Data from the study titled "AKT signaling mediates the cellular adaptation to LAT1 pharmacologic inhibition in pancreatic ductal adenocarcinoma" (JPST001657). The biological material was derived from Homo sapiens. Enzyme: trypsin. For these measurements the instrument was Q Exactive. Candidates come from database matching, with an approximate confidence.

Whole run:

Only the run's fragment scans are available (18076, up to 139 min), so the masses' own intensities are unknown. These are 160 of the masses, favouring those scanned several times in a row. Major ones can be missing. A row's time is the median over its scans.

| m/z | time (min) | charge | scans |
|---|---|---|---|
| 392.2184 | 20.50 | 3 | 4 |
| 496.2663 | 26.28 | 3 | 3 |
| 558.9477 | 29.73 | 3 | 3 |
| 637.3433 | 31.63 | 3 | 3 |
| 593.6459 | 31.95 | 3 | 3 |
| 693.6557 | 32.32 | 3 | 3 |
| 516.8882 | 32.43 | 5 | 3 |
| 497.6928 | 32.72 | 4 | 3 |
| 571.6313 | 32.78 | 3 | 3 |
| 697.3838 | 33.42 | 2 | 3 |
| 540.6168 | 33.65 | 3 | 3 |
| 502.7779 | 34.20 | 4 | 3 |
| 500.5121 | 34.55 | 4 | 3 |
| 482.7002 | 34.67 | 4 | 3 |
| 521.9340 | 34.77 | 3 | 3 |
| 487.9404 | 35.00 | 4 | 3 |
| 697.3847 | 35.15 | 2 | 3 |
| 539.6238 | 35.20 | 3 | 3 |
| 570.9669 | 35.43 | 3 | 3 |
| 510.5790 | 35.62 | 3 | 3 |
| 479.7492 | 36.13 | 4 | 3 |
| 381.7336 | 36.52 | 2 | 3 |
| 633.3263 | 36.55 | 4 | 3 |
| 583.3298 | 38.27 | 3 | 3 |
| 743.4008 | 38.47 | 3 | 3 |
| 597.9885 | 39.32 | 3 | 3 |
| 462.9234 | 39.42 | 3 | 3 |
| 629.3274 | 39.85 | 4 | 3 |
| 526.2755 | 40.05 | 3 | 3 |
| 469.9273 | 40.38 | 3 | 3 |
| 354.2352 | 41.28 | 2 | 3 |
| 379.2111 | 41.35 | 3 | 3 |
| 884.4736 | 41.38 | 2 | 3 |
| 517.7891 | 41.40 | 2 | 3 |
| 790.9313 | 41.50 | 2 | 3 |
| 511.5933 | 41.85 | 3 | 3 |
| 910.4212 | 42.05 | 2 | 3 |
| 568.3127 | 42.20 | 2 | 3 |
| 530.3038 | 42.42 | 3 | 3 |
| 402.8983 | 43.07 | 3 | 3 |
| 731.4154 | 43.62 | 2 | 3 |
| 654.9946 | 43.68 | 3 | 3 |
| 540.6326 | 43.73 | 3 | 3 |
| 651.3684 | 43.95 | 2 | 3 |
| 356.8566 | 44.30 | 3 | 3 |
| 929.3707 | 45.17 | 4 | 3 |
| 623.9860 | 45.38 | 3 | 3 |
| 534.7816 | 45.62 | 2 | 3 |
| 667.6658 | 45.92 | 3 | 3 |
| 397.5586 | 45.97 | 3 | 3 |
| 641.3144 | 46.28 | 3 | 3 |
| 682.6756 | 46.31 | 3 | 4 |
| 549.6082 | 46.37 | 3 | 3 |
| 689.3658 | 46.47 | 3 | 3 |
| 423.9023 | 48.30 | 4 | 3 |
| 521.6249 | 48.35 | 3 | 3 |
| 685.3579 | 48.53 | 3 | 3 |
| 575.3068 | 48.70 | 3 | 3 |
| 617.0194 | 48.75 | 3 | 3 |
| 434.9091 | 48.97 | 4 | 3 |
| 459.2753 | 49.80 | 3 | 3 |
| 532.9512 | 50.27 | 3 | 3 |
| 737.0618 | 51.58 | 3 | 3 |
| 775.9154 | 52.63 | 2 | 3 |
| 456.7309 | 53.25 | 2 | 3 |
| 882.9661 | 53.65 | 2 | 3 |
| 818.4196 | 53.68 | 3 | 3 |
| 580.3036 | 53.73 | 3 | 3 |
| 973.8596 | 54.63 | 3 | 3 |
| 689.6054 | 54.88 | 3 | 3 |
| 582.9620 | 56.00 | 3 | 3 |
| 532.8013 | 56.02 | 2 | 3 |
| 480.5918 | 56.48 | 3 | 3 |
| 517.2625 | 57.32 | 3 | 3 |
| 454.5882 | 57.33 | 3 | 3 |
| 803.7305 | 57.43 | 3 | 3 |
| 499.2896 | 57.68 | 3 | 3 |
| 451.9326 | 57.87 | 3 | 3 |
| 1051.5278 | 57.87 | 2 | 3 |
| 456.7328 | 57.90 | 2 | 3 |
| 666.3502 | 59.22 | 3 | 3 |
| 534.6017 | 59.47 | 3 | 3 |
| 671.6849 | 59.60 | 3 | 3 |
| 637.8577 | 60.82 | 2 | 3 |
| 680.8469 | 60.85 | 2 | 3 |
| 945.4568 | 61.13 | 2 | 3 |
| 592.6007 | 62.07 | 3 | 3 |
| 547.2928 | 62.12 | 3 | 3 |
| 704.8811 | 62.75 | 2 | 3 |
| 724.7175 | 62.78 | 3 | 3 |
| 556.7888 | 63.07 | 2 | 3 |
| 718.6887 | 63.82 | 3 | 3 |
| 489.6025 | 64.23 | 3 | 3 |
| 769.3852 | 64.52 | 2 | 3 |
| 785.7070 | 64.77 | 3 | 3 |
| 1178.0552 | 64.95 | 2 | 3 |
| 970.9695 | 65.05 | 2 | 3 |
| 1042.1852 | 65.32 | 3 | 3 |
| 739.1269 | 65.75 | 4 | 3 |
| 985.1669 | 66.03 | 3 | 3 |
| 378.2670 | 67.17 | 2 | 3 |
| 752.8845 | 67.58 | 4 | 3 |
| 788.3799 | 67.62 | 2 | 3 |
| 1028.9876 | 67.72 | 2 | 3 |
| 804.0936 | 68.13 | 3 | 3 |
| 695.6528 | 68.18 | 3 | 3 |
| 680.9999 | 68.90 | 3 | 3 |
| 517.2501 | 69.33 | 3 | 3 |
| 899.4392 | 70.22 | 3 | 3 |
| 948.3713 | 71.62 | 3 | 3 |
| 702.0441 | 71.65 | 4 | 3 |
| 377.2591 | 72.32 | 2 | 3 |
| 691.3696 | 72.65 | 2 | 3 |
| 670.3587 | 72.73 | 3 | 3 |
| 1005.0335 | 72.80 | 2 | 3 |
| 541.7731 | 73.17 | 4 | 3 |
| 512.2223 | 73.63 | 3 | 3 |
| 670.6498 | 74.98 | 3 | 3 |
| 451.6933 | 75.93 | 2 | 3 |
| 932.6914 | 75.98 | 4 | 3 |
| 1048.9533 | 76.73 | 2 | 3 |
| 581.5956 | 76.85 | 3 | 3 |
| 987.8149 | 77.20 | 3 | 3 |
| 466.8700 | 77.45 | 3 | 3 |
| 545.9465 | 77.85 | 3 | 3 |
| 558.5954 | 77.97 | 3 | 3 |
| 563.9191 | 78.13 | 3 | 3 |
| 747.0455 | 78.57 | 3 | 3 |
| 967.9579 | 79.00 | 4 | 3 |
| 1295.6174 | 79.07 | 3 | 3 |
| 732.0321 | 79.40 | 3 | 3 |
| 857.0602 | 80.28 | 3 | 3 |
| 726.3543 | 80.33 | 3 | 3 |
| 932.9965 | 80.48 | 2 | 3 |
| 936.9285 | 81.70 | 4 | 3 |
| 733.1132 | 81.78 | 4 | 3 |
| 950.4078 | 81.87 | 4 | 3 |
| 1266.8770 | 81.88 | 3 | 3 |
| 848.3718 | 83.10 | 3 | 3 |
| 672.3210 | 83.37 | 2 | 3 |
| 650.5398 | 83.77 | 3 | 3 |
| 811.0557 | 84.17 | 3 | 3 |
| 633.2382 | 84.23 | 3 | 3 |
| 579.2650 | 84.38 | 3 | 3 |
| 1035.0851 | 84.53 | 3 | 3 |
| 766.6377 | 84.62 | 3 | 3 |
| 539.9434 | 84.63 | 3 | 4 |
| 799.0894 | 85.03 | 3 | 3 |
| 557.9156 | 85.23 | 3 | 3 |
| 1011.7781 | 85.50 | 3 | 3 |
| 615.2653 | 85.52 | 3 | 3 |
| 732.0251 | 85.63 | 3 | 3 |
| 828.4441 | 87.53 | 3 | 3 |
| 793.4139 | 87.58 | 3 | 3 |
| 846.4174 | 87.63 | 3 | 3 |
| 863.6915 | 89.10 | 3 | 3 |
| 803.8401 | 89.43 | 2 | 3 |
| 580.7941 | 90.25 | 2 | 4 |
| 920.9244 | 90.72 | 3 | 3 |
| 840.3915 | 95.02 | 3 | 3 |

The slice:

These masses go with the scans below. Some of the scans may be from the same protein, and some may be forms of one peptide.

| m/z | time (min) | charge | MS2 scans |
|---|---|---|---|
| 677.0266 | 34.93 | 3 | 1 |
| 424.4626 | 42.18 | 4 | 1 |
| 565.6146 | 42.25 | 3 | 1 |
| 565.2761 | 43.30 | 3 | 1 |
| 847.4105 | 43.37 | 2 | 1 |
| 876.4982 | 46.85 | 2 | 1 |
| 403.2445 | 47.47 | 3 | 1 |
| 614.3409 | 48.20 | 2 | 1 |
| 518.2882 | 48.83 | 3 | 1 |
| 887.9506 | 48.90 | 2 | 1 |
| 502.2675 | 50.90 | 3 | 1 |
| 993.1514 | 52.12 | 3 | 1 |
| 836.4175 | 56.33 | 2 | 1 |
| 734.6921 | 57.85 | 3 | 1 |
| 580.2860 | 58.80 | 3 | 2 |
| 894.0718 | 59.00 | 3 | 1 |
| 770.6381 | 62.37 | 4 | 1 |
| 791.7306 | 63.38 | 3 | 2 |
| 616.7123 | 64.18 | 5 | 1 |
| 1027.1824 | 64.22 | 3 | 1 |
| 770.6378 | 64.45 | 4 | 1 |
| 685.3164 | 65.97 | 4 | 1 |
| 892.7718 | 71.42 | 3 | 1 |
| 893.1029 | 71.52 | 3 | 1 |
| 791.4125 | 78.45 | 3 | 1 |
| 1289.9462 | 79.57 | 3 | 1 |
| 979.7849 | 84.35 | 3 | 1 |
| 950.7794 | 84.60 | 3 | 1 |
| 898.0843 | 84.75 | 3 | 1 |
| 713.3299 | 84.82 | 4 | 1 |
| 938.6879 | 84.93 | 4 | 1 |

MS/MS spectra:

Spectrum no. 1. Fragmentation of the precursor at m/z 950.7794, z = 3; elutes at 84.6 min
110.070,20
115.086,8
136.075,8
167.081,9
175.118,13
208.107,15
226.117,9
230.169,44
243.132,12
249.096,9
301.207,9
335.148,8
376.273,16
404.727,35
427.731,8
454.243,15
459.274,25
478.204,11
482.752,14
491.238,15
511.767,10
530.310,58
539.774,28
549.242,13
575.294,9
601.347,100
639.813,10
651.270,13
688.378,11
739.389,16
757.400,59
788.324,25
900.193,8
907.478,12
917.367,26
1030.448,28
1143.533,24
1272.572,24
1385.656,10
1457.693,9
Candidates:
#1 [TMT6plex]-ASAAASS[Phospho]PAGGGAEALELLEHC[Carbamidomethyl]GVC[Carbamidomethyl]R | near certain
From: Transcription intermediary factor 1-beta (TRIM28, Q13263)
Matched peaks:
mz,ion
175.12,y1
335.15,y2
491.24,y4
651.27,y5
788.32,y6
917.37,y7
1030.45,y8
1143.53,y9
1272.57,y10
1385.66,y11
301.21,b1
459.27,b3
530.31,b4
601.35,b5
688.38,b6
757.40,b7-H3PO4
226.12,internal PAG
243.13,internal LE
110.07,imm. H
230.17,intact tag

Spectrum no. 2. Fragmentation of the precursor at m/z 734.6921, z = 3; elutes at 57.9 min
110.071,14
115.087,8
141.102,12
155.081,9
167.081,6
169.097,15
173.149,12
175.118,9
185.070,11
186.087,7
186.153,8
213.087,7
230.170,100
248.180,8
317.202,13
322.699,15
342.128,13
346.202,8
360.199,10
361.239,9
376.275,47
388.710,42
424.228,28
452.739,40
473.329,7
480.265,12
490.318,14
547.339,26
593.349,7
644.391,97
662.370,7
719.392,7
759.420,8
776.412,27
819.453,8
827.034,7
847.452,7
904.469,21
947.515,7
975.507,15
Candidates:
#1 [TMT6plex]-SYLS[Phospho]GGAGAAGGGGADPGNK[TMT6plex] | near certain
From: Transcriptional repressor protein YY1 (YY1, P25490)
Matched peaks:
mz,ion
376.28,y1
490.32,y2
547.34,y3
644.39,y4
322.70,y4++
759.42,y5
317.20,b1
480.27,b2
593.35,b3
662.37,b4-H3PO4
719.39,b5-H3PO4
776.41,b6-H3PO4
847.45,b7-H3PO4
904.47,b8-H3PO4
975.51,b9-H3PO4
155.08,internal PG
186.09,internal GGA
213.09,internal DP
230.17,intact tag

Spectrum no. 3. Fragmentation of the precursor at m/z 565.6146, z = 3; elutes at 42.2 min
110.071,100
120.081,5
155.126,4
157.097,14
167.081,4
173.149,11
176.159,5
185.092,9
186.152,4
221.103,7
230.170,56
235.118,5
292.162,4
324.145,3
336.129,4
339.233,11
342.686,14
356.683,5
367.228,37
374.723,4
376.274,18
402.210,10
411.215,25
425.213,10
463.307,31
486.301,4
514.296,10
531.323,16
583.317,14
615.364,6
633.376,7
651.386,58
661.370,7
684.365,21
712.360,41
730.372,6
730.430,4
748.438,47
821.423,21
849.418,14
Candidates:
#1 [TMT6plex]-HFS[Phospho]EHPSTSK[TMT6plex] | near certain
From: 17S U2 SnRNP complex component HTATSF1 (HTATSF1, O43719)
Matched peaks:
mz,ion
376.27,y1
463.31,y2
651.39,y4
748.44,y5
374.72,y5++
367.23,b1
514.30,b2
633.38,y4-H2O
730.43,y5-H2O
583.32,b3-H3PO4
292.16,b3-H3PO4++
712.36,b4-H3PO4
356.68,b4-H3PO4++
849.42,b5-H3PO4
425.21,b5-H3PO4++
339.23,a1
486.30,a2
157.10,internal PS-CO
167.08,internal PS-H2O
185.09,internal PS
235.12,internal HP
110.07,imm. H
120.08,imm. F
230.17,intact tag

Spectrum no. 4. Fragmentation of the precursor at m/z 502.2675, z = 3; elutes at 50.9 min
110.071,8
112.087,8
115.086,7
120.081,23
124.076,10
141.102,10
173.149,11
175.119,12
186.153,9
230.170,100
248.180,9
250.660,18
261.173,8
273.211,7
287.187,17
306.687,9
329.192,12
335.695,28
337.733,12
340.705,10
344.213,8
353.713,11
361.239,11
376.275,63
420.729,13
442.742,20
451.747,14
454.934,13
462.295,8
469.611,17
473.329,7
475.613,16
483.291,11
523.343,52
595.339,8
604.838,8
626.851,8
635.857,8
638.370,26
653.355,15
Candidates:
#1 [TMT6plex]-NRTS[Phospho]VDFK[TMT6plex] | likely
#2 [TMT6plex]-NRT[Phospho]SVDFK[TMT6plex] | long shot
From: Cytosolic purine 5'-nucleotidase (NT5C2, P49902)
Matched peaks for the first candidate:
mz,ion
376.28,y1
523.34,y2
638.37,y3
344.21,b1
250.66,b2++
483.29,b2-NH3
335.70,b4-H3PO4++
442.74,b6-H3PO4++
469.61,p-H3PO4+++
112.09,imm. R-NH3
120.08,imm. F
230.17,intact tag

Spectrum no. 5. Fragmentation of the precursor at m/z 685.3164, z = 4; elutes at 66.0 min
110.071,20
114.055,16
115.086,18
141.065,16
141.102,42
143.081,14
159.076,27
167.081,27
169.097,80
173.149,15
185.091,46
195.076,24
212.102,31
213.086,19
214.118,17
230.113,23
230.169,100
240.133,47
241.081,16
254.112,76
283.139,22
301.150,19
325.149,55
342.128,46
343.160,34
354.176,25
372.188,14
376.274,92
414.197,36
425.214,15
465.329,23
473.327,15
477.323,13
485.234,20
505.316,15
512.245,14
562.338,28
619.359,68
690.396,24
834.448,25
Candidates:
#1 [Acetyl]-AASAAAASAAAASAASGS[Phospho]PGPGEGSAGGEK[TMT6plex] | toss-up
#2 [Acetyl]-AASAAAAS[Phospho]AAAASAASGSPGPGEGSAGGEK[TMT6plex] | long shot
#3 [Acetyl]-AASAAAASAAAAS[Phospho]AASGSPGPGEGSAGGEK[TMT6plex] | long shot
#4 [Acetyl]-AASAAAASAAAASAAS[Phospho]GSPGPGEGSAGGEK[TMT6plex] | long shot
From: Transcription intermediary factor 1-beta (TRIM28, Q13263)
Matched peaks for the first candidate:
mz,ion
376.27,y1
505.32,y2
562.34,y3
619.36,y4
690.40,y5
834.45,y7
114.06,b1
185.09,b2
343.16,b4
414.20,b5
485.23,b6
167.08,b2-H2O
254.11,b3-H2O
325.15,b4-H2O
115.09,internal AA-CO
141.07,internal AS-H2O
143.08,internal AA
159.08,internal AS
212.10,internal GPG
214.12,internal AAA
230.11,internal ASA
301.15,internal ASAA
230.17,intact tag

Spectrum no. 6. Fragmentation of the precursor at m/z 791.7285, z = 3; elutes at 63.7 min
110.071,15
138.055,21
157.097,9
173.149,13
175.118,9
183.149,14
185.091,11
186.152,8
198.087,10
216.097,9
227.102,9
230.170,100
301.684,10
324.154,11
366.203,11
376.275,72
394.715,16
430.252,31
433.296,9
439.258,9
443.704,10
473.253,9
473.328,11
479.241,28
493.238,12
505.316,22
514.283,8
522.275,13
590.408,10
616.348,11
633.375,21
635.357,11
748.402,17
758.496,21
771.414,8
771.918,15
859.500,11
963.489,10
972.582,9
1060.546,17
Candidates:
#1 [TMT6plex]-RFS[Phospho]EGVLQSPSQDQEK[TMT6plex] | very likely
From: 182 kDa tankyrase-1-binding protein (TNKS1BP1, Q9C0C2)
Matched peaks:
mz,ion
376.28,y1
505.32,y2
633.38,y3
748.40,y4
963.49,y6
1060.55,y7
443.70,b5++
493.24,b6++
616.35,y3-NH3
301.68,b3-H3PO4++
366.20,b4-H3PO4++
394.72,b5-H3PO4++
230.17,intact tag

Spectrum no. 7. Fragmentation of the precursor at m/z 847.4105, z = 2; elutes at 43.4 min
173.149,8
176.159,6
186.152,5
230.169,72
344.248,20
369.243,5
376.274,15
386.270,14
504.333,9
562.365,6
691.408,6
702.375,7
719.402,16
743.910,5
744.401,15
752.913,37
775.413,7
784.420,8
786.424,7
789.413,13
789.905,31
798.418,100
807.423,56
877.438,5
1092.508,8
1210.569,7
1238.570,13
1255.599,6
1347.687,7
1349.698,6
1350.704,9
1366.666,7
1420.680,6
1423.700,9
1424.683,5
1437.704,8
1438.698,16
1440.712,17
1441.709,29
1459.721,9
Candidates:
#1 [TMT6plex]-RGFEGSC[Carbamidomethyl]S[Phospho]QK[TMT6plex] | toss-up
#2 [TMT6plex]-RGFEGS[Phospho]C[Carbamidomethyl]SQK[TMT6plex] | long shot
From: 17S U2 SnRNP complex component HTATSF1 (HTATSF1, O43719)
Matched peaks for the first candidate:
mz,ion
376.27,y1
504.33,y2
386.27,b1
719.40,b4
877.44,y6-H3PO4
1210.57,y9-H3PO4
702.38,b4-NH3
1092.51,b8-H3PO4
562.37,a3
691.41,a4
798.42,p-H3PO4++
230.17,intact tag

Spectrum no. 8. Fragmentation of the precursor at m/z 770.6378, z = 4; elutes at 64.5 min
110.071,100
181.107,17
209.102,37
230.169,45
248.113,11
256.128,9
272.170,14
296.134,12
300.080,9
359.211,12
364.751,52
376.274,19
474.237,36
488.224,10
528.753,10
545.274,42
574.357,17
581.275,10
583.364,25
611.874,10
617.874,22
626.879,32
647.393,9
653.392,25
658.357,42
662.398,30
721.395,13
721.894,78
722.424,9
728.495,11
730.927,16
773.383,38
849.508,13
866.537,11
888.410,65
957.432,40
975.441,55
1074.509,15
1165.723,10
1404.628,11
Candidates:
#1 [TMT6plex]-EDALDDSVSSSSVHASPLASS[Phospho]PVRK[TMT6plex] | toss-up
#2 [TMT6plex]-EDALDDSVSSSSVHAS[Phospho]PLASSPVRK[TMT6plex] | long shot
#3 [TMT6plex]-EDALDDSVSSSSVHASPLAS[Phospho]SPVRK[TMT6plex] | long shot
From: E3 SUMO-protein ligase RanBP2 (RANBP2, P49792) (or a close relative)
Matched peaks for the first candidate:
mz,ion
376.27,y1
728.50,y4
364.75,y4++
359.21,b1
474.24,b2
545.27,b3
658.36,b4
773.38,b5
888.41,b6
975.44,b7
1074.51,b8
1165.72,y9-H3PO4
583.36,y9-H3PO4++
626.88,y10-H3PO4++
662.40,y11-H3PO4++
730.93,y12-H3PO4++
1404.63,b12-H2O
181.11,internal HA-CO
209.10,internal HA
256.13,internal ASP
296.13,internal HAS
110.07,imm. H
230.17,intact tag

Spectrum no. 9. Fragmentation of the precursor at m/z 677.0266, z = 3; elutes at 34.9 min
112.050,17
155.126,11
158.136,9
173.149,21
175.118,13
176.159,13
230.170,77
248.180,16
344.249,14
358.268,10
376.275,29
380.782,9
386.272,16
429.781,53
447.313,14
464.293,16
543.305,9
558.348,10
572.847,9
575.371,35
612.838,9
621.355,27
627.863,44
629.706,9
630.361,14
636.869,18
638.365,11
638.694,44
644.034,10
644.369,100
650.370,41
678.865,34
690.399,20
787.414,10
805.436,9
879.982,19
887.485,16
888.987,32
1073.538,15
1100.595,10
Candidates:
#1 [TMT6plex]-RK[TMT6plex]DS[Phospho]AQDDQAK[TMT6plex] | near certain
From: Protein flightless-1 homolog (FLII, Q13045)
Matched peaks:
mz,ion
376.28,y1
447.31,y2
575.37,y3
690.40,y4
805.44,y5
386.27,b1
429.78,b3++
612.84,b6++
358.27,y1-H2O
558.35,y3-NH3
787.41,y5-H2O
1073.54,y8-H3PO4
464.29,b4-H3PO4++
621.36,b7-H3PO4++
678.87,b8-H3PO4++
644.37,p-H3PO4+++
230.17,intact tag

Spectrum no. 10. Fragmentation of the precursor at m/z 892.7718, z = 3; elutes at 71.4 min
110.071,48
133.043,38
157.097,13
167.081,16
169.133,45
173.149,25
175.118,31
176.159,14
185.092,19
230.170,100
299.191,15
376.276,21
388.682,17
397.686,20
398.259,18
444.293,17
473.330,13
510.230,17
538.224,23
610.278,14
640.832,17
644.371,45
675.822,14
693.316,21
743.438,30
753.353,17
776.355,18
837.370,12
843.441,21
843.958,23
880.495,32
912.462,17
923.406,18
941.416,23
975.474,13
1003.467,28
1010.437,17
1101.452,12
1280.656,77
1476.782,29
Candidates:
#1 [TMT6plex]-S[Phospho]VNTTEC[Carbamidomethyl]VPVPSSEHVAEIVGR | near certain
From: RNA-binding E3 ubiquitin-protein ligase MEX3C (MEX3C, Q5U5Q3)
Matched peaks:
mz,ion
175.12,y1
444.29,y4
644.37,y6
743.44,y7
880.50,y8
1280.66,y12
640.83,y12++
1476.78,y14
610.28,b3
941.42,b6
1101.45,b7
398.26,b2-H3PO4
693.32,b4-H2O
843.44,b6-H3PO4
923.41,b6-H2O
1003.47,b7-H3PO4
157.10,internal VG
167.08,internal PS-H2O
185.09,internal PS
538.22,internal PSSEH
110.07,imm. H
133.04,imm. C(cam)
230.17,intact tag

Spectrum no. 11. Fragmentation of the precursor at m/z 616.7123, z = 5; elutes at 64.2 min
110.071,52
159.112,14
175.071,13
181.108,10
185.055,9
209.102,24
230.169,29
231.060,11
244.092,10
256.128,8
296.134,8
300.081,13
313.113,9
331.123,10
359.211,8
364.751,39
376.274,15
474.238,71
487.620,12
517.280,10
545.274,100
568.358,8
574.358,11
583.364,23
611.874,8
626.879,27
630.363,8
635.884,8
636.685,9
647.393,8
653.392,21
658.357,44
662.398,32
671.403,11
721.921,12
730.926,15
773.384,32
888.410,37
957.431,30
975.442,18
Candidates:
#1 [TMT6plex]-EDALDDSVSSSSVHAS[Phospho]PLASSPVRK[TMT6plex] | toss-up
#2 [TMT6plex]-EDALDDSVSSSSVHASPLASS[Phospho]PVRK[TMT6plex] | long shot
#3 [TMT6plex]-EDALDDSVSSSSVHASPLAS[Phospho]SPVRK[TMT6plex] | long shot
From: E3 SUMO-protein ligase RanBP2 (RANBP2, P49792) (or a close relative)
Matched peaks for the first candidate:
mz,ion
376.27,y1
364.75,y4++
359.21,b1
474.24,b2
545.27,b3
658.36,b4
773.38,b5
888.41,b6
975.44,b7
583.36,y9-H2O++
626.88,y10-H3PO4++
662.40,y11-H3PO4++
730.93,y12-H3PO4++
957.43,b7-H2O
517.28,a3
630.36,a4
175.07,internal SS
181.11,internal HA-CO
209.10,internal HA
231.06,internal DD
110.07,imm. H
230.17,intact tag

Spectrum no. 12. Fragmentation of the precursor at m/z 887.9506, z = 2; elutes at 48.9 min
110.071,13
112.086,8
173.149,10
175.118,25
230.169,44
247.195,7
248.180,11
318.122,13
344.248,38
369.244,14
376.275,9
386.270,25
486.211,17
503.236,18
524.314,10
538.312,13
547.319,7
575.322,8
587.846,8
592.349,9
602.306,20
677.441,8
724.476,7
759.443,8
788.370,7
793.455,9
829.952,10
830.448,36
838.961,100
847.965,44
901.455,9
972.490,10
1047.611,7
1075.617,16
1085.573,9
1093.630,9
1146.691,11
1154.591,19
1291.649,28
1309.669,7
Candidates:
#1 [TMT6plex]-RHS[Phospho]IAIGEVPAC[Carbamidomethyl]R | near certain
From: DEP domain-containing protein 1B (DEPDC1B, Q8WUY9)
Matched peaks:
mz,ion
175.12,y1
503.24,y4
602.31,y5
788.37,y7
901.46,y8
972.49,y9
1085.57,y10
386.27,b1
318.12,y2-NH3
486.21,y4-NH3
1154.59,y11-H3PO4
1291.65,y12-H3PO4
592.35,b3-H3PO4
1075.62,b8-H3PO4
538.31,b8-H3PO4++
587.85,b9-H3PO4++
838.96,p-H3PO4++
110.07,imm. H
112.09,imm. R-NH3
230.17,intact tag

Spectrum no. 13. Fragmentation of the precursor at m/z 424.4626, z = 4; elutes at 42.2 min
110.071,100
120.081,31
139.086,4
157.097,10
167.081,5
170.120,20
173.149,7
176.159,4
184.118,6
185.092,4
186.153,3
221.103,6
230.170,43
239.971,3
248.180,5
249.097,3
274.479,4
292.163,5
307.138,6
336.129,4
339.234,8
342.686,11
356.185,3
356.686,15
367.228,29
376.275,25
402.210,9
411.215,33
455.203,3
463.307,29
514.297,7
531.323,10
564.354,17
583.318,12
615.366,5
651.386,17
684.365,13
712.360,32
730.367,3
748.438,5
Same neutral mass as scan 3, in a different charge state and at about the same time. Recurring here: scan 3's b1, b2, y1, y2, y4 and y5.
Candidates:
#1 [TMT6plex]-HFS[Phospho]EHPSTSK[TMT6plex] | near certain
From: 17S U2 SnRNP complex component HTATSF1 (HTATSF1, O43719)
Matched peaks:
mz,ion
376.28,y1
463.31,y2
564.35,y3
651.39,y4
748.44,y5
367.23,b1
184.12,b1++
514.30,b2
583.32,b3-H3PO4
292.16,b3-H3PO4++
712.36,b4-H3PO4
356.69,b4-H3PO4++
339.23,a1
157.10,internal PS-CO
167.08,internal PS-H2O
185.09,internal PS
110.07,imm. H
120.08,imm. F
230.17,intact tag

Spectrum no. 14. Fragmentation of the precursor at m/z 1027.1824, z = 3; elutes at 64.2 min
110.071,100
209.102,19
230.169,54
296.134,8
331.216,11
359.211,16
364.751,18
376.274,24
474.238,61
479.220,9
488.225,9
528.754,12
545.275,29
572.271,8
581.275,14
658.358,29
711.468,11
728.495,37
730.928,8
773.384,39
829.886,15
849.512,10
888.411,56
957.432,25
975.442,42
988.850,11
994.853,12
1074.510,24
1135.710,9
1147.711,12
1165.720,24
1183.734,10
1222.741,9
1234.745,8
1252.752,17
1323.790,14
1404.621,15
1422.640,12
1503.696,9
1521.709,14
Candidates:
#1 [TMT6plex]-EDALDDSVSSSSVHASPLASS[Phospho]PVRK[TMT6plex] | toss-up
#2 [TMT6plex]-EDALDDSVSSSSVHAS[Phospho]PLASSPVRK[TMT6plex] | toss-up
From: E3 SUMO-protein ligase RanBP2 (RANBP2, P49792) (or a close relative)
Matched peaks for the first candidate:
mz,ion
376.27,y1
728.50,y4
364.75,y4++
359.21,b1
474.24,b2
545.28,b3
658.36,b4
773.38,b5
888.41,b6
975.44,b7
1074.51,b8
1422.64,b12
1521.71,b13
829.89,b14++
711.47,y4-NH3
1165.72,y9-H3PO4
1252.75,y10-H3PO4
1323.79,y11-H3PO4
730.93,y12-H3PO4++
1404.62,b12-H2O
1503.70,b13-H2O
331.22,a1
209.10,internal HA
296.13,internal HAS
110.07,imm. H
230.17,intact tag

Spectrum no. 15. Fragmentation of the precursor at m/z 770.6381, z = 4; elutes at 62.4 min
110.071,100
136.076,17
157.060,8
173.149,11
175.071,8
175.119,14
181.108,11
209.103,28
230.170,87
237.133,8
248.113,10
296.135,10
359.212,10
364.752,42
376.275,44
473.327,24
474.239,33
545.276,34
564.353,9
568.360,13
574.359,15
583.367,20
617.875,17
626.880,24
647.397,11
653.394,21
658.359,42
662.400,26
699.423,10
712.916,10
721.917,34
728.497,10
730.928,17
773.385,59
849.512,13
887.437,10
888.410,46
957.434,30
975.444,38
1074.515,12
Candidates:
#1 [TMT6plex]-EDALDDSVSSSSVHAS[Phospho]PLASSPVRK[TMT6plex] | likely
#2 [TMT6plex]-EDALDDSVSSSSVHASPLASS[Phospho]PVRK[TMT6plex] | long shot
#3 [TMT6plex]-EDALDDSVSSSSVHASPLAS[Phospho]SPVRK[TMT6plex] | long shot
From: E3 SUMO-protein ligase RanBP2 (RANBP2, P49792) (or a close relative)
Matched peaks for the first candidate:
mz,ion
376.28,y1
728.50,y4
364.75,y4++
359.21,b1
474.24,b2
545.28,b3
658.36,b4
773.39,b5
888.41,b6
975.44,b7
1074.52,b8
583.37,y9-H2O++
626.88,y10-H3PO4++
662.40,y11-H3PO4++
730.93,y12-H3PO4++
957.43,b7-H2O
157.06,internal SS-H2O
175.07,internal SS
181.11,internal HA-CO
209.10,internal HA
237.13,internal VH
110.07,imm. H
230.17,intact tag

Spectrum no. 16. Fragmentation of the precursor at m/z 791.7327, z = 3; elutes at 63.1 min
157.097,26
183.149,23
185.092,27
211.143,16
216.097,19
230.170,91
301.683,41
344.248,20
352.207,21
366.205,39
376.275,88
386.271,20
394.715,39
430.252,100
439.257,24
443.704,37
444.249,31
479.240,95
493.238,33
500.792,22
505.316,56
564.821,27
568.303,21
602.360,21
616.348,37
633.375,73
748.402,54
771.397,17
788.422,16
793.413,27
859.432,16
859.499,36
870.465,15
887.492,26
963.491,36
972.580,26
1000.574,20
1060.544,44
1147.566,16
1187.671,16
The same precursor as scan 6. Shared peaks include that scan's b5++, b6++, y1, y2, y3, y4, y6 and y7.
Candidates:
#1 [TMT6plex]-RFS[Phospho]EGVLQSPSQDQEK[TMT6plex] | near certain
From: 182 kDa tankyrase-1-binding protein (TNKS1BP1, Q9C0C2)
Matched peaks:
mz,ion
376.28,y1
505.32,y2
633.38,y3
748.40,y4
963.49,y6
1060.54,y7
1147.57,y8
386.27,b1
443.70,b5++
493.24,b6++
616.35,y3-NH3
859.43,y5-NH3
602.36,b3-H3PO4
301.68,b3-H3PO4++
366.21,b4-H3PO4++
788.42,b5-H3PO4
394.72,b5-H3PO4++
887.49,b6-H3PO4
444.25,b6-H3PO4++
1000.57,b7-H3PO4
500.79,b7-H3PO4++
564.82,b8-H3PO4++
157.10,internal GV
185.09,internal SP
216.10,internal QS
230.17,intact tag

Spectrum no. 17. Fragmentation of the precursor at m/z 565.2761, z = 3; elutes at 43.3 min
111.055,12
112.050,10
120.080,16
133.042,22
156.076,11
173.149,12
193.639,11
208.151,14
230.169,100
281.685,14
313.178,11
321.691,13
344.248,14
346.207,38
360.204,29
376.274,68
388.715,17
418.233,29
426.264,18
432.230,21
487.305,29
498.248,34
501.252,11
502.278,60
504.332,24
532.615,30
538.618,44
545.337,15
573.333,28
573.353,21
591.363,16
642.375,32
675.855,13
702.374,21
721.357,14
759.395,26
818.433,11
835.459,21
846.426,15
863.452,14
Candidates:
#1 [TMT6plex]-RGFEGSC[Carbamidomethyl]S[Phospho]QK[TMT6plex] | very likely
From: 17S U2 SnRNP complex component HTATSF1 (HTATSF1, O43719)
Matched peaks:
mz,ion
376.27,y1
504.33,y2
193.64,b1++
360.20,b4++
388.72,b5++
863.45,b6
432.23,b6++
487.31,y2-NH3
573.35,y3-H3PO4
426.26,b2-NH3
573.33,b3-NH3
702.37,b4-NH3
759.40,b5-NH3
846.43,b6-NH3
835.46,a6
532.62,p-H3PO4+++
120.08,imm. F
133.04,imm. C(cam)
230.17,intact tag

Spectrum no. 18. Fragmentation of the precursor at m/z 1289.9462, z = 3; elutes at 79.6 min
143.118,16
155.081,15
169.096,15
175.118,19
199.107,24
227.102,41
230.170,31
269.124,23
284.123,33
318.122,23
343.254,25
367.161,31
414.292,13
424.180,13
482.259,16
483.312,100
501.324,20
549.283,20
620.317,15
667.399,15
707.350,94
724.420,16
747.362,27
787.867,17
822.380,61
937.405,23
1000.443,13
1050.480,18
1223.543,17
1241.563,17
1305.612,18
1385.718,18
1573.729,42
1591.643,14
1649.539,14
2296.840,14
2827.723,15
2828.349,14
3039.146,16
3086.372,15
Candidates:
#1 [TMT6plex]-LAS[Phospho]PSGSTSSGLEVVAPEGTSAPGGGPGTLDDSATIC[Carbamidomethyl]R | likely
#2 [TMT6plex]-LASPS[Phospho]GSTSSGLEVVAPEGTSAPGGGPGTLDDSATIC[Carbamidomethyl]R | long shot
From: Transcription intermediary factor 1-beta (TRIM28, Q13263), if the peptide is right
Matched peaks for the first candidate:
mz,ion
175.12,y1
549.28,y4
620.32,y5
707.35,y6
937.41,y8
1050.48,y9
1305.61,y12
1573.73,y16
343.25,b1
414.29,b2
1241.56,b11
318.12,y2-NH3
483.31,b3-H3PO4
667.40,b5-H3PO4
747.36,b5-H2O
724.42,b6-H3PO4
1223.54,b11-H2O
1385.72,b13-H3PO4
155.08,internal PG
169.10,internal AP
199.11,internal PE-CO
227.10,internal PE
269.12,internal PGGG
284.12,internal PEG
230.17,intact tag

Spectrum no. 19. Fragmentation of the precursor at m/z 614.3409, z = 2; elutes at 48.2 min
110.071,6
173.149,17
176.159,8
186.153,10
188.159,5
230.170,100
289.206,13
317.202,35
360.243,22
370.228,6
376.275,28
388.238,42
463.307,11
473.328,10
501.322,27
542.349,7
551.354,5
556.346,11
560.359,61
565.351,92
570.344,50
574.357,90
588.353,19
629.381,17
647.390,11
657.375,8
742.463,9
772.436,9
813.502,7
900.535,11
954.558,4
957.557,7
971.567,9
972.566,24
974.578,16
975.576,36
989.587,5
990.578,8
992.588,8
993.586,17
Candidates:
#1 [TMT6plex]-SALS[Phospho]PSK[TMT6plex] | near certain
From: E3 SUMO-protein ligase RanBP2 (RANBP2, P49792) (or a close relative)
Matched peaks:
mz,ion
376.28,y1
463.31,y2
560.36,y3
317.20,b1
388.24,b2
501.32,b3
542.35,y3-H2O
629.38,y4-H3PO4
742.46,y5-H3PO4
813.50,y6-H3PO4
370.23,b2-H2O
570.34,b4-H3PO4
289.21,a1
360.24,a2
473.33,a3
565.35,p-H3PO4++
230.17,intact tag

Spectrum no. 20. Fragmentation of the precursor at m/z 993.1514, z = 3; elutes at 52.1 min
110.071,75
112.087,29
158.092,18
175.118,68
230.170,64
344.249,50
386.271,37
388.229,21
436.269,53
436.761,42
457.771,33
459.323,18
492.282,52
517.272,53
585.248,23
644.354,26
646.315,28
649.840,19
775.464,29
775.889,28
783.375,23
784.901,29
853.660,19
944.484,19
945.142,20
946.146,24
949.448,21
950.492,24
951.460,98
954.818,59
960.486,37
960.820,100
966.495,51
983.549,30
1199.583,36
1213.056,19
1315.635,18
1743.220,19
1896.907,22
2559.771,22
Candidates:
#1 [TMT6plex]-RTSSPRS[Phospho]PPSSSEIFTPAHEENVR | very likely
From: Mapk-regulated corepressor-interacting protein 1 (MCRIP1, C9JLW8)
Matched peaks:
mz,ion
175.12,y1
388.23,y3
517.27,y4
646.32,y5
783.38,y6
951.46,y8
1199.58,y10
1896.91,y17
386.27,b1
457.77,b6++
158.09,y1-NH3
644.35,b4-NH3
983.55,b7-H3PO4
492.28,b7-H3PO4++
459.32,a2
960.49,p-H3PO4+++
585.25,internal PPSSSE
110.07,imm. H
112.09,imm. R-NH3
230.17,intact tag
960.82,p-H3PO4+++ isotope

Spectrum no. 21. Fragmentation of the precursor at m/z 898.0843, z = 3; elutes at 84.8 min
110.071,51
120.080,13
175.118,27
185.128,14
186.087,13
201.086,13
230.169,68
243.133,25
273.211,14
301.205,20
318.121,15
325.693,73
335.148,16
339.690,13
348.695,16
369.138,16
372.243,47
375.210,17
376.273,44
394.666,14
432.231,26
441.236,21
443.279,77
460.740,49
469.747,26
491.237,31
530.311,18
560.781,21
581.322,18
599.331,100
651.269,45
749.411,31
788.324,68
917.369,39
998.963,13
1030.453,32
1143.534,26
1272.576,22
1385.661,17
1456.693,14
Relative to scan 1, this peptide measures about 158.09 Da lighter. Shared peaks include that scan's y4, y5, y6, y7, y8, y9, y10 and y11.
Candidates:
#1 [TMT6plex]-AAASS[Phospho]PAGGGAEALELLEHC[Carbamidomethyl]GVC[Carbamidomethyl]R | near certain
From: Transcription intermediary factor 1-beta (TRIM28, Q13263)
Matched peaks:
mz,ion
175.12,y1
335.15,y2
491.24,y4
651.27,y5
788.32,y6
394.67,y6++
917.37,y7
1030.45,y8
1143.53,y9
1272.58,y10
1385.66,y11
1456.69,y12
301.21,b1
372.24,b2
443.28,b3
530.31,b4
318.12,y2-NH3
599.33,b5-H3PO4
273.21,a1
185.13,internal AL
186.09,internal AGG
201.09,internal AE
243.13,internal LE
110.07,imm. H
230.17,intact tag

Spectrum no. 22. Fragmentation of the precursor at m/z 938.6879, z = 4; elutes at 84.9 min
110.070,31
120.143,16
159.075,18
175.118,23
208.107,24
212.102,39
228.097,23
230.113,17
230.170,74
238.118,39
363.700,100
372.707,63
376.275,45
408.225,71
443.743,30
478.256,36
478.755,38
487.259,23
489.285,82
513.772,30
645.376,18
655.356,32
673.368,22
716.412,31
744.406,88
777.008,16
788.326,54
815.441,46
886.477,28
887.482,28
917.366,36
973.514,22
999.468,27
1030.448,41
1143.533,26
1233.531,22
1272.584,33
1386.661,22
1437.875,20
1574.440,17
Candidates:
#1 [TMT6plex]-STAPSAAASASASAAASS[Phospho]PAGGGAEALELLEHC[Carbamidomethyl]GVC[Carbamidomethyl]R | toss-up
#2 [TMT6plex]-STAPSAAASAS[Phospho]ASAAASSPAGGGAEALELLEHC[Carbamidomethyl]GVC[Carbamidomethyl]R | long shot
#3 [TMT6plex]-STAPSAAASASAS[Phospho]AAASSPAGGGAEALELLEHC[Carbamidomethyl]GVC[Carbamidomethyl]R | long shot
#4 [TMT6plex]-STAPSAAASASASAAAS[Phospho]SPAGGGAEALELLEHC[Carbamidomethyl]GVC[Carbamidomethyl]R | long shot
From: Transcription intermediary factor 1-beta (TRIM28, Q13263)
Matched peaks for the first candidate:
mz,ion
175.12,y1
788.33,y6
917.37,y7
1030.45,y8
1143.53,y9
1272.58,y10
489.29,b3
673.37,b5
744.41,b6
815.44,b7
886.48,b8
973.51,b9
655.36,b5-H2O
645.38,a5
716.41,a6
212.10,internal SAA-H2O
230.11,internal SAA
110.07,imm. H
230.17,intact tag
887.48,b8 isotope

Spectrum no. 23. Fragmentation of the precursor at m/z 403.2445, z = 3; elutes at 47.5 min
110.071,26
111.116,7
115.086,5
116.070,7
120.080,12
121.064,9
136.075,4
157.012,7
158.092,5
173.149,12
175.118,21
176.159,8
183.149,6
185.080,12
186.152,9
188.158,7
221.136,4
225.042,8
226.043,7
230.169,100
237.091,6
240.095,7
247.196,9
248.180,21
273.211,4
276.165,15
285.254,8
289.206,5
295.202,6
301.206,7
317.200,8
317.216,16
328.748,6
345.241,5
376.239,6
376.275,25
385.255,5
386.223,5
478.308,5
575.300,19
Candidates: unassigned

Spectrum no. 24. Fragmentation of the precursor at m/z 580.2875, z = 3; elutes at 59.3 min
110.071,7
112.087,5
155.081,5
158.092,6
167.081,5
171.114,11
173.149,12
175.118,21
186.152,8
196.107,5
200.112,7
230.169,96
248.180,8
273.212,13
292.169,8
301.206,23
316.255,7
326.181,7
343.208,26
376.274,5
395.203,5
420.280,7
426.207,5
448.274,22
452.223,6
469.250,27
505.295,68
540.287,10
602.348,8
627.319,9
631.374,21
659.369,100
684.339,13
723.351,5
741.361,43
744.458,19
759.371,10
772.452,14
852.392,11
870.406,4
Candidates:
#1 [TMT6plex]-AFGPGLQGGSAGS[Phospho]PAR | near certain
From: Filamin-A (FLNA, P21333)
Matched peaks:
mz,ion
175.12,y1
343.21,y3
301.21,b1
448.27,b2
505.30,b3
602.35,b4
659.37,b5
772.45,b6
158.09,y1-NH3
326.18,y3-NH3
469.25,y5-H3PO4
540.29,y6-H3PO4
627.32,y7-H3PO4
684.34,y8-H3PO4
741.36,y9-H3PO4
273.21,a1
420.28,a2
631.37,a5
744.46,a6
155.08,internal GP
171.11,internal GL
112.09,imm. R-NH3
230.17,intact tag

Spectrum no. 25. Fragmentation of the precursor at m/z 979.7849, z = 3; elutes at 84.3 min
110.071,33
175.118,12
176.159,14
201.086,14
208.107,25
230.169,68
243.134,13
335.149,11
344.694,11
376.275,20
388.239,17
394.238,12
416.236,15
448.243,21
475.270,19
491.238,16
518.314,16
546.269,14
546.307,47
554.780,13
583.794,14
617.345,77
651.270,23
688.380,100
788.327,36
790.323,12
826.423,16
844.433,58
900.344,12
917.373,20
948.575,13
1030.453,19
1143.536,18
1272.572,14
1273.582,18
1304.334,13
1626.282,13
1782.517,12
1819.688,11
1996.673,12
Against scan 1, this peptide measures about 87.02 Da heavier. Recurring here: scan 1's y2, y4, y5, y6, y7, y8, y9 and y10.
Candidates:
#1 [TMT6plex]-SASAAASS[Phospho]PAGGGAEALELLEHC[Carbamidomethyl]GVC[Carbamidomethyl]R | very likely
#2 [TMT6plex]-SASAAAS[Phospho]SPAGGGAEALELLEHC[Carbamidomethyl]GVC[Carbamidomethyl]R | long shot
From: Transcription intermediary factor 1-beta (TRIM28, Q13263)
Matched peaks for the first candidate:
mz,ion
175.12,y1
335.15,y2
491.24,y4
651.27,y5
788.33,y6
917.37,y7
1030.45,y8
1143.54,y9
1272.57,y10
388.24,b2
475.27,b3
546.31,b4
617.35,b5
688.38,b6
900.34,y7-NH3
844.43,b8-H3PO4
518.31,a4
201.09,internal AE
243.13,internal LE
110.07,imm. H
230.17,intact tag
1273.58,y10 isotope

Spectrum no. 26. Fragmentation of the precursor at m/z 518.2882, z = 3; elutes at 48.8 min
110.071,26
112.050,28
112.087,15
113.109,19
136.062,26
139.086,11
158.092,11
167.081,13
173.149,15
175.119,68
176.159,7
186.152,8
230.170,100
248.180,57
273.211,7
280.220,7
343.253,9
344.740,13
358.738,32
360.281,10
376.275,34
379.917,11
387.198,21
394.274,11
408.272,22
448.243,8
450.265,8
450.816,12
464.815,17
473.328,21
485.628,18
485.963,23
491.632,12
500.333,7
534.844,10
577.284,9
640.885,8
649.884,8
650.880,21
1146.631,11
Candidates:
#1 [TMT6plex]-K[TMT6plex]EVLAS[Phospho]PDR | near certain
From: 182 kDa tankyrase-1-binding protein (TNKS1BP1, Q9C0C2)
Matched peaks:
mz,ion
175.12,y1
387.20,y3
358.74,b2++
408.27,b3++
464.82,b4++
500.33,b5++
158.09,y1-NH3
534.84,b6-H3PO4++
640.89,b8-H3PO4++
485.63,p-H3PO4+++
112.09,imm. R-NH3
230.17,intact tag
485.96,p-H3PO4+++ isotope

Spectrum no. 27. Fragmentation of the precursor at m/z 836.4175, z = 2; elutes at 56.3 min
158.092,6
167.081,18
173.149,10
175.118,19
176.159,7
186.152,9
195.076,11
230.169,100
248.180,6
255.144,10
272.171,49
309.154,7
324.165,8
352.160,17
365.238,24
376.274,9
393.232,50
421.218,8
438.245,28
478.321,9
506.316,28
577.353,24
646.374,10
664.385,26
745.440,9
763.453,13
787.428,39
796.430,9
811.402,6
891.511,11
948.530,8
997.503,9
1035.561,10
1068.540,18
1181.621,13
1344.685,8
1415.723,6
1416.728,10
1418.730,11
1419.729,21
Candidates:
#1 [TMT6plex]-YIASVQGSTPS[Phospho]PR | very likely
From: E3 SUMO-protein ligase RanBP2 (RANBP2, P49792)
Matched peaks:
mz,ion
175.12,y1
272.17,y2
393.23,b1
506.32,b2
577.35,b3
664.39,b4
763.45,b5
891.51,b6
948.53,b7
1035.56,b8
158.09,y1-NH3
255.14,y2-NH3
438.25,y4-H3PO4
811.40,y8-H3PO4
997.50,y10-H3PO4
1068.54,y11-H3PO4
1181.62,y12-H3PO4
646.37,b4-H2O
745.44,b5-H2O
365.24,a1
478.32,a2
787.43,p-H3PO4++
230.17,intact tag

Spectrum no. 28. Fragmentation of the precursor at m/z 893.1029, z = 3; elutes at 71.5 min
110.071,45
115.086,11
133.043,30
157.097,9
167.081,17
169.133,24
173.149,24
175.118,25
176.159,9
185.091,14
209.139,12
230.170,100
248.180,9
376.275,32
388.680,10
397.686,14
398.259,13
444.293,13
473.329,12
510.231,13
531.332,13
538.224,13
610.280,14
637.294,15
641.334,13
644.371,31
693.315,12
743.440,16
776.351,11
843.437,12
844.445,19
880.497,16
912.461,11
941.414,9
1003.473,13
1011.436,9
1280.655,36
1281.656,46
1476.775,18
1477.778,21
Candidates:
#1 [TMT6plex]-S[Phospho]VNTTEC[Carbamidomethyl]VPVPSSEHVAEIVGR at M+1 | near certain
From: RNA-binding E3 ubiquitin-protein ligase MEX3C (MEX3C, Q5U5Q3)
Matched peaks:
mz,ion
175.12,y1
444.29,y4
644.37,y6
743.44,y7
880.50,y8
1280.66,y12
1476.78,y14
610.28,b3
941.41,b6
398.26,b2-H3PO4
693.32,b4-H2O
843.44,b6-H3PO4
1003.47,b7-H3PO4
538.22,internal PSSEH
637.29,internal PSSEHV
110.07,imm. H
133.04,imm. C(cam)
230.17,intact tag
844.45,b6-H3PO4 isotope
1281.66,y12 isotope
1477.78,y14 isotope

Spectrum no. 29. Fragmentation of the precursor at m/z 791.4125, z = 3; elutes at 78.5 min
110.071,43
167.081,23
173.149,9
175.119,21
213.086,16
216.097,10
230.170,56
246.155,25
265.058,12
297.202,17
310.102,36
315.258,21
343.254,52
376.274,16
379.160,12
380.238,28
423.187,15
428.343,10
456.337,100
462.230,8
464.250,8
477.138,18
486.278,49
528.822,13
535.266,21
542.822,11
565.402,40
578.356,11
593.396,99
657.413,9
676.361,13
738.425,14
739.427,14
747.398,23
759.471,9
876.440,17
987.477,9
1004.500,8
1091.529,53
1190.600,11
Candidates:
#1 [TMT6plex]-LLHPS[Phospho]PDLVSQEATLSEAR | very likely
From: C-Maf-inducing protein (CMIP, Q8IY22)
Matched peaks:
mz,ion
175.12,y1
246.16,y2
462.23,y4
676.36,y6
747.40,y7
876.44,y8
1004.50,y9
1091.53,y10
1190.60,y11
343.25,b1
456.34,b2
593.40,b3
297.20,b3++
535.27,b7++
987.48,y9-NH3
759.47,b5-H3PO4
380.24,b5-H3PO4++
486.28,b7-H3PO4++
542.82,b8-H3PO4++
315.26,a1
428.34,a2
565.40,a3
213.09,internal PD
216.10,internal SQ
265.06,internal PS[Phospho]
477.14,internal PS[Phospho]PD
110.07,imm. H
230.17,intact tag

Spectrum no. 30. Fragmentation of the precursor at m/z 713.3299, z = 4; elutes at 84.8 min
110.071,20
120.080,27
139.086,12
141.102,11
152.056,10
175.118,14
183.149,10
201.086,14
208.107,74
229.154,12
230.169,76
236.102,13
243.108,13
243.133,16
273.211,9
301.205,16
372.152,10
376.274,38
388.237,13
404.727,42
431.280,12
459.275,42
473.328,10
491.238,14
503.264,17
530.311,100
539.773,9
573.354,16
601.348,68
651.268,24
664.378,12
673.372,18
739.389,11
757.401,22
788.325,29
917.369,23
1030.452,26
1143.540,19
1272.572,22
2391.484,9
The same neutral mass as scan 1, at another charge and at about the same time. Recurring here: scan 1's y1, y4, y5, y6, y7, y8, y9 and y10.
Candidates:
#1 [TMT6plex]-ASAAASS[Phospho]PAGGGAEALELLEHC[Carbamidomethyl]GVC[Carbamidomethyl]R | very likely
#2 [TMT6plex]-ASAAAS[Phospho]SPAGGGAEALELLEHC[Carbamidomethyl]GVC[Carbamidomethyl]R | long shot
From: Transcription intermediary factor 1-beta (TRIM28, Q13263)
Matched peaks for the first candidate:
mz,ion
175.12,y1
491.24,y4
651.27,y5
788.33,y6
917.37,y7
1030.45,y8
1143.54,y9
1272.57,y10
301.21,b1
388.24,b2
459.28,b3
530.31,b4
601.35,b5
757.40,b7-H3PO4
273.21,a1
431.28,a3
573.35,a5
201.09,internal AE
243.11,internal AGGG
243.13,internal LE
110.07,imm. H
230.17,intact tag

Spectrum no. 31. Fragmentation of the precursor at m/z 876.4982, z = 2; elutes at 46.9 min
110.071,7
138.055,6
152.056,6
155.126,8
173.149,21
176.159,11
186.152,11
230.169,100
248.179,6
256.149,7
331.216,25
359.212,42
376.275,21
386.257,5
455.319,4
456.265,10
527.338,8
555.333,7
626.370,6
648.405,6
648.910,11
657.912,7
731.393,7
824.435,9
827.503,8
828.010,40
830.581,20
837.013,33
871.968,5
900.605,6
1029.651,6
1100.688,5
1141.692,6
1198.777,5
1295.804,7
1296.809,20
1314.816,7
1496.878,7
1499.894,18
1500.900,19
Candidates:
#1 [TMT6plex]-EPVAES[Phospho]PK[TMT6plex]K[TMT6plex] | near certain
From: Leukocyte receptor cluster member 8 (LENG8, Q96PV6)
Matched peaks:
mz,ion
376.28,y1
830.58,y3
359.21,b1
456.27,b2
555.33,b3
626.37,b4
1295.80,y8-H3PO4
648.41,y8-H3PO4++
824.44,b6-H3PO4
331.22,a1
527.34,a3
827.50,p-H3PO4++
230.17,intact tag

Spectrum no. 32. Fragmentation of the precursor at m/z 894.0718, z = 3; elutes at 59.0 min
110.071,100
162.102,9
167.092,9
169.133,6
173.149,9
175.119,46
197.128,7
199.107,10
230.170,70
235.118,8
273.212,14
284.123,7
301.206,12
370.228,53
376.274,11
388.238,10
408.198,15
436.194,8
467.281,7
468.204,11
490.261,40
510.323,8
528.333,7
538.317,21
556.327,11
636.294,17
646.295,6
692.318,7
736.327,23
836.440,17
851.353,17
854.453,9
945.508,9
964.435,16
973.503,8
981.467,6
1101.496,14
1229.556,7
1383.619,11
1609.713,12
Candidates: none found

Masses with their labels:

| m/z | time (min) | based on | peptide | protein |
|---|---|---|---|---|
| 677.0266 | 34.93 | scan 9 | [TMT6plex]-RK[TMT6plex]DS[Phospho]AQDDQAK[TMT6plex] | FLII |
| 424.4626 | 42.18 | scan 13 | [TMT6plex]-HFS[Phospho]EHPSTSK[TMT6plex] | HTATSF1 |
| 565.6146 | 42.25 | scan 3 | [TMT6plex]-HFS[Phospho]EHPSTSK[TMT6plex] | HTATSF1 |
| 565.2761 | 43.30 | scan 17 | [TMT6plex]-RGFEGSC[Carbamidomethyl]S[Phospho]QK[TMT6plex] | HTATSF1 |
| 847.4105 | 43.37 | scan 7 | [TMT6plex]-RGFEGSC[Carbamidomethyl]S[Phospho]QK[TMT6plex] (site uncertain) | HTATSF1 |
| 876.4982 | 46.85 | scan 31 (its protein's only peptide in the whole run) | [TMT6plex]-EPVAES[Phospho]PK[TMT6plex]K[TMT6plex] | LENG8 (rests on one peptide) |
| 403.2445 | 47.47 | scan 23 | unknown | - |
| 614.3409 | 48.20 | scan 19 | [TMT6plex]-SALS[Phospho]PSK[TMT6plex] | RANBP2 (or a close relative) |
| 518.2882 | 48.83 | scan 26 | [TMT6plex]-K[TMT6plex]EVLAS[Phospho]PDR | TNKS1BP1 |
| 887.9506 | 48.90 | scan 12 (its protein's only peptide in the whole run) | [TMT6plex]-RHS[Phospho]IAIGEVPAC[Carbamidomethyl]R | DEPDC1B (rests on one peptide) |
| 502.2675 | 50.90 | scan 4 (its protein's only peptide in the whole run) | [TMT6plex]-NRTS[Phospho]VDFK[TMT6plex] (site uncertain) | NT5C2 (rests on one peptide) |
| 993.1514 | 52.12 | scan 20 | [TMT6plex]-RTSSPRS[Phospho]PPSSSEIFTPAHEENVR | MCRIP1 |
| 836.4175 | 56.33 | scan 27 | [TMT6plex]-YIASVQGSTPS[Phospho]PR | RANBP2 |
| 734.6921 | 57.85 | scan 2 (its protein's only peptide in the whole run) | [TMT6plex]-SYLS[Phospho]GGAGAAGGGGADPGNK[TMT6plex] | YY1 (rests on one peptide) |
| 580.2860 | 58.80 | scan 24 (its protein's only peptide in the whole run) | [TMT6plex]-AFGPGLQGGSAGS[Phospho]PAR | FLNA (rests on one peptide) |
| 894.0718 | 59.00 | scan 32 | unknown | - |
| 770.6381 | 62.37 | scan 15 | [TMT6plex]-EDALDDSVSSSSVHAS[Phospho]PLASSPVRK[TMT6plex] (site uncertain) | RANBP2 (or a close relative) |
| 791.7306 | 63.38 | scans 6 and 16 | [TMT6plex]-RFS[Phospho]EGVLQSPSQDQEK[TMT6plex] | TNKS1BP1 |
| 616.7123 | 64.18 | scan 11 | [TMT6plex]-EDALDDSVSSSSVHAS[Phospho]PLASSPVRK[TMT6plex] (site uncertain) | RANBP2 (or a close relative) |
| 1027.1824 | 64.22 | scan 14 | [TMT6plex]-EDALDDSVSSSSVHASPLASS[Phospho]PVRK[TMT6plex] (site uncertain) | RANBP2 (or a close relative) |
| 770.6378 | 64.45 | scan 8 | [TMT6plex]-EDALDDSVSSSSVHASPLASS[Phospho]PVRK[TMT6plex] (site uncertain) | RANBP2 (or a close relative) |
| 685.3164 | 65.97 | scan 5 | [Acetyl]-AASAAAASAAAASAASGS[Phospho]PGPGEGSAGGEK[TMT6plex] (site uncertain) | TRIM28 |
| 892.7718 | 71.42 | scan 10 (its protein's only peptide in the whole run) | [TMT6plex]-S[Phospho]VNTTEC[Carbamidomethyl]VPVPSSEHVAEIVGR | MEX3C (rests on one peptide) |
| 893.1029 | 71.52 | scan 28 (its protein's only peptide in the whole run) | [TMT6plex]-S[Phospho]VNTTEC[Carbamidomethyl]VPVPSSEHVAEIVGR at M+1 | MEX3C (rests on one peptide) |
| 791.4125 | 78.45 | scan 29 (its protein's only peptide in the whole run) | [TMT6plex]-LLHPS[Phospho]PDLVSQEATLSEAR | CMIP (rests on one peptide) |
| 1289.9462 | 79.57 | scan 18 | [TMT6plex]-LAS[Phospho]PSGSTSSGLEVVAPEGTSAPGGGPGTLDDSATIC[Carbamidomethyl]R (uncertain) | TRIM28, if the peptide is right |
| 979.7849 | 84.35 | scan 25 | [TMT6plex]-SASAAASS[Phospho]PAGGGAEALELLEHC[Carbamidomethyl]GVC[Carbamidomethyl]R (site uncertain) | TRIM28 |
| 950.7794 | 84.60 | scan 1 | [TMT6plex]-ASAAASS[Phospho]PAGGGAEALELLEHC[Carbamidomethyl]GVC[Carbamidomethyl]R | TRIM28 |
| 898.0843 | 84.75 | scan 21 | [TMT6plex]-AAASS[Phospho]PAGGGAEALELLEHC[Carbamidomethyl]GVC[Carbamidomethyl]R | TRIM28 |
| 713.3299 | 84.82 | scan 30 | [TMT6plex]-ASAAASS[Phospho]PAGGGAEALELLEHC[Carbamidomethyl]GVC[Carbamidomethyl]R (site uncertain) | TRIM28 |
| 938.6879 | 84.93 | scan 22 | [TMT6plex]-STAPSAAASASASAAASS[Phospho]PAGGGAEALELLEHC[Carbamidomethyl]GVC[Carbamidomethyl]R (site uncertain) | TRIM28 |

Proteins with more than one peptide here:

- Scans 1, 5, 21, 22, 25 and 30: 5 peptides of Transcription intermediary factor 1-beta (TRIM28, Q13263). These scans cover residues 2-31 and 33-69 of its 835 residues. Scan 18 may belong here too.
- Scans 3, 7, 13 and 17: 2 peptides of 17S U2 SnRNP complex component HTATSF1 (HTATSF1, O43719). These scans cover residues 401-410 and 474-483 of its 755 residues.
- Scans 6, 16 and 26: 2 peptides of 182 kDa tankyrase-1-binding protein (TNKS1BP1, Q9C0C2). These scans cover residues 173-181 and 427-442 of its 1729 residues.
- Scans 8, 11, 14, 15, 19 and 27: 3 peptides of E3 SUMO-protein ligase RanBP2 (RANBP2, P49792). These scans cover residues 11-23, 2231-2255 and 2273-2279 of its 3224 residues. 2 of the peptides could also come from a close relative.